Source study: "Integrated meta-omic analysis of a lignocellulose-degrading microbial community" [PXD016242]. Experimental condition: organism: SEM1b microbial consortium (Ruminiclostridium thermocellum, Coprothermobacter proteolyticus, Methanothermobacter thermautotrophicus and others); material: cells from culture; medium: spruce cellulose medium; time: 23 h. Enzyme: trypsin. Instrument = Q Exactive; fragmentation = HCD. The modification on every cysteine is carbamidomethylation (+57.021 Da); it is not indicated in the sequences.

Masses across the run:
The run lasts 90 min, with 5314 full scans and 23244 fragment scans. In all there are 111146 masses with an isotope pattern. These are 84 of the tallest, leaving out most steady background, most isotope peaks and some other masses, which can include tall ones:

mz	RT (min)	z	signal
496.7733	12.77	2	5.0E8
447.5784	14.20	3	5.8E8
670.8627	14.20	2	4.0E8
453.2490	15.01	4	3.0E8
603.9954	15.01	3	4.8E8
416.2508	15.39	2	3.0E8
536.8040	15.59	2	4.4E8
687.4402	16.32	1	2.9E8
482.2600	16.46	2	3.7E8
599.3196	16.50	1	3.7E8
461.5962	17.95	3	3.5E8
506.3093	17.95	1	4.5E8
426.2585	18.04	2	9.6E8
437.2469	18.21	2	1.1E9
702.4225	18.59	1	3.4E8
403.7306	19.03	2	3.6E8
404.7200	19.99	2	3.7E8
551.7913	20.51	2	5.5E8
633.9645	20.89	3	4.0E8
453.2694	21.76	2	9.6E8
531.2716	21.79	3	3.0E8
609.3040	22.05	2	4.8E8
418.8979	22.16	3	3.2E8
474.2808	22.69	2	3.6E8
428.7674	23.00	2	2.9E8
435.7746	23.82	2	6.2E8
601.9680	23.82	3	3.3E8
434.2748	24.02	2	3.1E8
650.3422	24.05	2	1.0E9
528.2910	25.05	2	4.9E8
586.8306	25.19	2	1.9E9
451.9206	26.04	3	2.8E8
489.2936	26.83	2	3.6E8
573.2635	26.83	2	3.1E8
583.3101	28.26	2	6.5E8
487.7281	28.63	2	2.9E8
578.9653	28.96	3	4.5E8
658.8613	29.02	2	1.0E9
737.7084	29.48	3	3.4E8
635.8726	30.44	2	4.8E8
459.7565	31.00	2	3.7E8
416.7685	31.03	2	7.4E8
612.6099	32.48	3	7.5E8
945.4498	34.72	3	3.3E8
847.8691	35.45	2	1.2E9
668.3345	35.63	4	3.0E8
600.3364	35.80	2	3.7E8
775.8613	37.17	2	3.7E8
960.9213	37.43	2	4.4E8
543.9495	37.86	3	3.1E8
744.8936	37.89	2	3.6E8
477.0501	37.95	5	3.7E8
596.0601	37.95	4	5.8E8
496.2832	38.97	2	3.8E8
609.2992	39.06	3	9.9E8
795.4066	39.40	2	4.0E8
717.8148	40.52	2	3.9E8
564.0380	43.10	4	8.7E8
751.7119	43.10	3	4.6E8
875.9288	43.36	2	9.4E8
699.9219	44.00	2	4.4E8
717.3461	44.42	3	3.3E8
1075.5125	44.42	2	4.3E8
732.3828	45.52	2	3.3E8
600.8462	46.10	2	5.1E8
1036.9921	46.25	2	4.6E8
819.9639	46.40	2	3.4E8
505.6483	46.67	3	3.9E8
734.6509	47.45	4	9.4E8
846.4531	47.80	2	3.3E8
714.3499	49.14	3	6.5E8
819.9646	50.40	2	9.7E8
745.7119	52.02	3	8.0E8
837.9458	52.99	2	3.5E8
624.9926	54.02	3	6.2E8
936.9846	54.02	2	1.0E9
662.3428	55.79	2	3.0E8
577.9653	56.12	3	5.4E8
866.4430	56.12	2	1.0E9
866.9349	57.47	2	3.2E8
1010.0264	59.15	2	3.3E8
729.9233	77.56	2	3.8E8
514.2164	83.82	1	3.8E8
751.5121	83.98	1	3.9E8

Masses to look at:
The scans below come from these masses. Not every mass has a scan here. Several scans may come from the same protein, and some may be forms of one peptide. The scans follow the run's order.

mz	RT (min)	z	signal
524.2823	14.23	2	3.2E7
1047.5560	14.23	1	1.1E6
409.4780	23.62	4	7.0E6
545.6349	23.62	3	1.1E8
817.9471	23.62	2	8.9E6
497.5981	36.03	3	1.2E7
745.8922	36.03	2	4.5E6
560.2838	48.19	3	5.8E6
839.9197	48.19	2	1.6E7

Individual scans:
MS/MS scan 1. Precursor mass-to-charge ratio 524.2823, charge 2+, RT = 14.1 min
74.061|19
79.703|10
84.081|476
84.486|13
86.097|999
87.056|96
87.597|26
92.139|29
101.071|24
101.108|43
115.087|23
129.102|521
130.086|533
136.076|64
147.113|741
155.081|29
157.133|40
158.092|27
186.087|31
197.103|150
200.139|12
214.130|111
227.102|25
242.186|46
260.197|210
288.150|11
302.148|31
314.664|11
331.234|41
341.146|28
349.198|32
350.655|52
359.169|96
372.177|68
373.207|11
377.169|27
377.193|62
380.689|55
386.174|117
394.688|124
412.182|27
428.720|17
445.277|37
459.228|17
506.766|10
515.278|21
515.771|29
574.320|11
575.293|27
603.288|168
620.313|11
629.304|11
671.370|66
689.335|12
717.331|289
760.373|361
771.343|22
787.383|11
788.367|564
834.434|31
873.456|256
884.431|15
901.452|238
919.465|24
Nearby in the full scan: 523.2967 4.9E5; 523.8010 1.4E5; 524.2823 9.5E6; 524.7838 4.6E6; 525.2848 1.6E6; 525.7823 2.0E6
Best candidate: GRYPENALK
Match confidence: 0.99
From: Beta-glucosidase A (bglA, P26208, Acetivibrio thermocellus)
Ions assigned:
84.08 → K-NH3 immonium
86.10 → L/I immonium
87.06 → N immonium
101.11 → K immonium
129.10 → y1-H2O
130.09 → y1-NH3
136.08 → Y immonium
147.11 → y1
158.09 → int NA-CO
186.09 → int NA
197.10 → b2-NH3
214.13 → b2
227.10 → int PE
242.19 → y2-H2O
260.20 → y2
302.15 → b5^2+
331.23 → y3
341.15 → int PEN
349.20 → a3
350.66 → b6-NH3^2+
359.17 → b6^2+
377.19 → b3
386.17 → b7-NH3^2+
394.69 → b7^2+
412.18 → int PENA
445.28 → y4
515.28 → precursor-H2O^2+
515.77 → precursor-NH3^2+
574.32 → y5
575.29 → a5
603.29 → b5
671.37 → y6
689.34 → a6
717.33 → b6
760.37 → a7
771.34 → b7-NH3
788.37 → b7
834.43 → y7
873.46 → a8
884.43 → b8-NH3
901.45 → b8

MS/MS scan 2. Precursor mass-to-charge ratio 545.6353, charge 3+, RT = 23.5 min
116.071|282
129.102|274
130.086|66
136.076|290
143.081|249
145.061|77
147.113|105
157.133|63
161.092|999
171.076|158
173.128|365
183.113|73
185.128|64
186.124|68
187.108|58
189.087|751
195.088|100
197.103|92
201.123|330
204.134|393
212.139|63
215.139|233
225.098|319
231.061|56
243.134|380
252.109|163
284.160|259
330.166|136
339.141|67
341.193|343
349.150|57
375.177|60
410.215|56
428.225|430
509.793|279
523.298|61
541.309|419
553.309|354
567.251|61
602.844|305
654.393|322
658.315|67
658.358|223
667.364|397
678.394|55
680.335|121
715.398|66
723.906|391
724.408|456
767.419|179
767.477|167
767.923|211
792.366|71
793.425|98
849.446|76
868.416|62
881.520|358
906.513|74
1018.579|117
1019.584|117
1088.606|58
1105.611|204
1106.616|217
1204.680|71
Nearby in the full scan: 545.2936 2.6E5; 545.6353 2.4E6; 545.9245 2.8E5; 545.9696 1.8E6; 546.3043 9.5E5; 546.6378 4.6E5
Best candidate: TSLEVSHNLLLSHGK
Match confidence: 0.99
From: Beta-glucosidase A (bglA, P26208, Acetivibrio thermocellus)
Ions assigned:
129.10 → y1-H2O
130.09 → y1-NH3
147.11 → y1
161.09 → a2
171.08 → b2-H2O
173.13 → int SL-CO
183.11 → int SL-H2O
186.12 → y2-H2O
187.11 → y2-NH3
189.09 → b2
195.09 → int HG
197.10 → int SH-CO
201.12 → int SL
204.13 → y2
215.14 → int LE-CO
225.10 → int SH
243.13 → int LE
252.11 → int HN
284.16 → b3-H2O
330.17 → int SLE
339.14 → int SHN
341.19 → y3
410.22 → y4-H2O
428.23 → y4
509.79 → y9^2+
523.30 → y5-H2O
541.31 → y5
553.31 → y10^2+
602.84 → y11^2+
654.39 → y6
658.36 → y12-H2O^2+
667.36 → y12^2+
715.40 → y13-NH3^2+
723.91 → y13^2+
724.41 → y13^2+ M+1
767.42 → y14^2+
767.48 → y7
767.92 → y14^2+ M+1
868.42 → b8
881.52 → y8
1018.58 → y9
1019.58 → y9 M+1
1105.61 → y10
1106.62 → y10 M+1
1204.68 → y11

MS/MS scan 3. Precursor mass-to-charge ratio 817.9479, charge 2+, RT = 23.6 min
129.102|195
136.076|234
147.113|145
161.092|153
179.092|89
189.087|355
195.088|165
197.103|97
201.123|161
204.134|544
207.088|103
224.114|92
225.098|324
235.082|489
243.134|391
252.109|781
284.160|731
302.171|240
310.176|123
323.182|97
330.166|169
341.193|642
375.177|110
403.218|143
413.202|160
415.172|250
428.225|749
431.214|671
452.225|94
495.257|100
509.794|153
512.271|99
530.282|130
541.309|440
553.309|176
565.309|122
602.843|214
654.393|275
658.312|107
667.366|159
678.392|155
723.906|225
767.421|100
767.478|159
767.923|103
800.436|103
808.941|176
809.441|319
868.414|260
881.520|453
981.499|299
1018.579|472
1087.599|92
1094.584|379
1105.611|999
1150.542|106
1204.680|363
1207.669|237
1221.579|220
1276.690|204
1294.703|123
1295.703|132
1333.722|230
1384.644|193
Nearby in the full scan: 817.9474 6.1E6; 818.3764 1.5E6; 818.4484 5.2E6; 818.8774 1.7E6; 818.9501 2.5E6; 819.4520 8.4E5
Same neutral mass as scan 2, at another charge and at about the same time. Shared peaks include scan 2's y9^2+, y10, y10^2+, y11, y11^2+, y12^2+, y13^2+ and y14^2+.
Best candidate: TSLEVSHNLLLSHGK
Match confidence: 0.99
From: Beta-glucosidase A (bglA, P26208, Acetivibrio thermocellus)
Ions assigned:
129.10 → y1-H2O
147.11 → y1
161.09 → a2
189.09 → b2
195.09 → int HG
197.10 → int SH-CO
201.12 → int SL
204.13 → y2
207.09 → int SH-H2O
224.11 → int HN-CO
225.10 → int SH
243.13 → int LE
252.11 → int HN
284.16 → b3-H2O
302.17 → b3
323.18 → y3-H2O
330.17 → int SLE
341.19 → y3
403.22 → a4
413.20 → b4-H2O
428.23 → y4
431.21 → b4
452.23 → int SHNL
509.79 → y9^2+
512.27 → b5-H2O
530.28 → b5
541.31 → y5
553.31 → y10^2+
602.84 → y11^2+
654.39 → y6
667.37 → y12^2+
723.91 → y13^2+
767.42 → y14^2+
767.48 → y7
767.92 → y14^2+ M+1
808.94 → precursor-H2O^2+
809.44 → precursor-NH3^2+
868.41 → b8
881.52 → y8
981.50 → b9
1018.58 → y9
1087.60 → y10-H2O
1094.58 → b10
1105.61 → y10
1204.68 → y11
1207.67 → b11
1276.69 → b12-H2O
1294.70 → b12
1295.70 → b12 M+1
1333.72 → y12

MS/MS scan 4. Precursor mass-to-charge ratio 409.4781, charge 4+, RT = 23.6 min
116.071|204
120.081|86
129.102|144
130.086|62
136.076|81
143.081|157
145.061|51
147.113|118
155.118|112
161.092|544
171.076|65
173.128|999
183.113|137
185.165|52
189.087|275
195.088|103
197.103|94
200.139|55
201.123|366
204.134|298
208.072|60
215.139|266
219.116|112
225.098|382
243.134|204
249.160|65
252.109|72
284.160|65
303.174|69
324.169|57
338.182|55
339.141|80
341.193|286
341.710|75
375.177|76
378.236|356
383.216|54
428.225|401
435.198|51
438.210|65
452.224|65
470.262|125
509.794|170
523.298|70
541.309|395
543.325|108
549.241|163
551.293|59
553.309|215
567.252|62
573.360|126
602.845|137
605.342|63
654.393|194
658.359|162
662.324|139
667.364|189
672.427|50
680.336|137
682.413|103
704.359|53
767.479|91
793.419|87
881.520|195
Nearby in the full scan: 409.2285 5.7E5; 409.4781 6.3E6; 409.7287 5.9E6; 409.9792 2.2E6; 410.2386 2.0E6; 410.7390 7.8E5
The same neutral mass as scan 2, in a different charge state and at about the same time. Recurring here: scan 2's y5, y6, y7, y8, y9^2+, y10^2+, y11^2+ and y12^2+.
Best candidate: TSLEVSHNLLLSHGK
Match confidence: 0.99
From: Beta-glucosidase A (bglA, P26208, Acetivibrio thermocellus)
Ions assigned:
129.10 → y1-H2O
130.09 → y1-NH3
147.11 → y1
161.09 → a2
171.08 → b2-H2O
189.09 → b2
204.13 → y2
284.16 → b3-H2O
324.17 → y3-NH3
338.18 → int LSH
339.14 → int SHN
341.19 → y3
428.23 → y4
438.21 → int VSHN
452.22 → int SHNL
509.79 → y9^2+
523.30 → y5-H2O
541.31 → y5
553.31 → y10^2+
602.85 → y11^2+
654.39 → y6
658.36 → y12-H2O^2+
667.36 → y12^2+
767.48 → y7
881.52 → y8

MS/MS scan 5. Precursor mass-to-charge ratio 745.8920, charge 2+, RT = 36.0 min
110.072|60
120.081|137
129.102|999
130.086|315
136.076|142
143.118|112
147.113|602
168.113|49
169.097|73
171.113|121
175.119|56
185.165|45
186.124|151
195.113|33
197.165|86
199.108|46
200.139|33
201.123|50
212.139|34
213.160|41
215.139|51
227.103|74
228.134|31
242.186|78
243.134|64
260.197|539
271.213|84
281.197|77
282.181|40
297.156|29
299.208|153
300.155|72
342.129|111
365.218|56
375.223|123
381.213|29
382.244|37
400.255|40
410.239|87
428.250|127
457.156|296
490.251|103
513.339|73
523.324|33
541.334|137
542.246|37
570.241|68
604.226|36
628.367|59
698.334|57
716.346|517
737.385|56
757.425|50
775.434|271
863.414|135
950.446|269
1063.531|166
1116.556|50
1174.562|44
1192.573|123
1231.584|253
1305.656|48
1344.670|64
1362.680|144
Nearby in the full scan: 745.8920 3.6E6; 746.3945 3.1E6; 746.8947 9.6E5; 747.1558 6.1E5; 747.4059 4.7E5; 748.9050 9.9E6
Best candidate: KGIELSFPEDDLK
Match confidence: 0.99
From: Beta-glucosidase A (bglA, P26208, Acetivibrio thermocellus)
Ions assigned:
120.08 → F immonium
129.10 → y1-H2O
130.09 → y1-NH3
143.12 → int GI-CO
147.11 → y1
168.11 → b2-H2O
169.10 → b2-NH3
171.11 → int GI
186.12 → b2
199.11 → int PE-CO
201.12 → int LS
215.14 → int IE-CO
227.10 → int PE
242.19 → y2-H2O
243.13 → int IE
260.20 → y2
271.21 → a3
281.20 → b3-H2O
282.18 → b3-NH3
299.21 → b3
300.16 → int GIE
342.13 → int PED
375.22 → y3
400.26 → a4
410.24 → b4-H2O
428.25 → b4
457.16 → int PEDD
490.25 → y4
513.34 → a5
523.32 → b5-H2O
541.33 → b5
570.24 → int PEDDL
628.37 → b6
698.33 → y6-H2O
716.35 → y6
757.43 → b7-H2O
775.43 → b7
863.41 → y7
950.45 → y8
1063.53 → y9
1116.56 → b10
1174.56 → y10-H2O
1192.57 → y10
1231.58 → b11
1305.66 → y11
1344.67 → b12
1362.68 → y12

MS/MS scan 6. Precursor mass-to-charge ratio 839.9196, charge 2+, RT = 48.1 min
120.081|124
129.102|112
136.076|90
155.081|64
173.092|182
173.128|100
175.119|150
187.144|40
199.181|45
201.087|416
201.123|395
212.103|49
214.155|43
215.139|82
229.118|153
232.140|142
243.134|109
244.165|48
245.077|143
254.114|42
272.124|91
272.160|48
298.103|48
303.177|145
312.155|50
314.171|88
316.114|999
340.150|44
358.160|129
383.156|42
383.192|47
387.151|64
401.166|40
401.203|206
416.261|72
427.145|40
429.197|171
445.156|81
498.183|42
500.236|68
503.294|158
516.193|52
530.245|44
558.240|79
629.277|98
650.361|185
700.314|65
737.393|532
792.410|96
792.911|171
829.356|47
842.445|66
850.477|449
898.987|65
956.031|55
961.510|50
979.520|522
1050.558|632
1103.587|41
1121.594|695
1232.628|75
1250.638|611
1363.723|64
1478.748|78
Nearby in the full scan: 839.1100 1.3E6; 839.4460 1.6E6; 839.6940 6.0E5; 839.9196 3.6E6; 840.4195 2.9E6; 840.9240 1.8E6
Best candidate: AEDIEAAELSFSLAGR
Match confidence: 0.99
From: Beta-glucosidase A (bglA, P26208, Acetivibrio thermocellus)
Ions assigned:
120.08 → F immonium
173.09 → a2
173.13 → int LS-CO
175.12 → y1
201.09 → b2
201.12 → int LS
215.14 → int IE-CO
229.12 → int DI
232.14 → y2
243.13 → int IE
245.08 → int ED
254.11 → int EAA-H2O
272.12 → int EAA
272.16 → int SLA
298.10 → b3-H2O
303.18 → y3
314.17 → int IEA
316.11 → b3
340.15 → int EDI-H2O
358.16 → int EDI
401.17 → int EAAE
401.20 → a4
416.26 → y4
429.20 → b4
503.29 → y5
530.25 → a5
558.24 → b5
629.28 → b6
650.36 → y6
700.31 → b7
737.39 → y7
829.36 → b8
850.48 → y8
961.51 → y9-H2O
979.52 → y9
1050.56 → y10
1103.59 → y11-H2O
1121.59 → y11
1232.63 → y12-H2O
1250.64 → y12
1363.72 → y13
1478.75 → y14

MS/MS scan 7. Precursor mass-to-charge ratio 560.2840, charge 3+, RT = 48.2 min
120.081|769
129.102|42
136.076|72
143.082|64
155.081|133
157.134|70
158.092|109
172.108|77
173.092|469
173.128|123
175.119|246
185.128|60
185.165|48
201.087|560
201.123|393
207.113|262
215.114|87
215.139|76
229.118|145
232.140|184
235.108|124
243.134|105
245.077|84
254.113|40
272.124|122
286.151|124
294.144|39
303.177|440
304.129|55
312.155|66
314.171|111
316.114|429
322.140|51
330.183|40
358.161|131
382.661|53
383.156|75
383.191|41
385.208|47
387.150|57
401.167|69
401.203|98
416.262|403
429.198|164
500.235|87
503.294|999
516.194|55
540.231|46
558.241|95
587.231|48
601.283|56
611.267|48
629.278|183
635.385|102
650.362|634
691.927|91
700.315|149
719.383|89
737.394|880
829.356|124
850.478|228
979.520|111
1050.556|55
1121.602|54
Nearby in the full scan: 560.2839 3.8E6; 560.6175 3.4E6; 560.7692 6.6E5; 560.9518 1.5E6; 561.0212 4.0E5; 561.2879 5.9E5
Same neutral mass as scan 6, at another charge and at about the same time. Shared peaks include that scan's y4, y5, y6, y7, y8, y9, y10 and y11.
Best candidate: AEDIEAAELSFSLAGR
Match confidence: 0.99
From: Beta-glucosidase A (bglA, P26208, Acetivibrio thermocellus)
Ions assigned:
120.08 → F immonium
143.08 → int AA
157.13 → int LA-CO
158.09 → y1-NH3
173.09 → a2
173.13 → int LS-CO
175.12 → y1
185.13 → int LA
201.09 → b2
201.12 → int LS
207.11 → int SF-CO
215.11 → y2-NH3
215.14 → int IE-CO
229.12 → int DI
232.14 → y2
235.11 → int SF
243.13 → int IE
245.08 → int ED
254.11 → int EAA-H2O
272.12 → int EAA
286.15 → y3-NH3
303.18 → y3
304.13 → int SFS-H2O
314.17 → int IEA
316.11 → b3
322.14 → int SFS
358.16 → int EDI
385.21 → int IEAA
401.17 → int EAAE
401.20 → a4
416.26 → y4
429.20 → b4
503.29 → y5
540.23 → b5-H2O
558.24 → b5
601.28 → a6
611.27 → b6-H2O
629.28 → b6
650.36 → y6
700.32 → b7
719.38 → y7-H2O
737.39 → y7
829.36 → b8
850.48 → y8
979.52 → y9
1050.56 → y10
1121.60 → y11

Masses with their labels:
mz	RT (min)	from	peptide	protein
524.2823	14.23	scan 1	GRYPENALK	bglA
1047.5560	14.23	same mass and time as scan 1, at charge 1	GRYPENALK	bglA
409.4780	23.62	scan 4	TSLEVSHNLLLSHGK	bglA
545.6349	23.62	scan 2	TSLEVSHNLLLSHGK	bglA
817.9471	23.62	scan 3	TSLEVSHNLLLSHGK	bglA
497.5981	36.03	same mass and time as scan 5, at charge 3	KGIELSFPEDDLK	bglA
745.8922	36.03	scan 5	KGIELSFPEDDLK	bglA
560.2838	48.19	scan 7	AEDIEAAELSFSLAGR	bglA
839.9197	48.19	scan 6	AEDIEAAELSFSLAGR	bglA

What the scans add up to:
- Scans 1, 2, 3, 4, 5, 6 and 7: 4 peptides of Beta-glucosidase A (bglA, P26208, Acetivibrio thermocellus). These scans cover residues 189-203, 233-248, 257-265 and 270-282 of its 448 residues.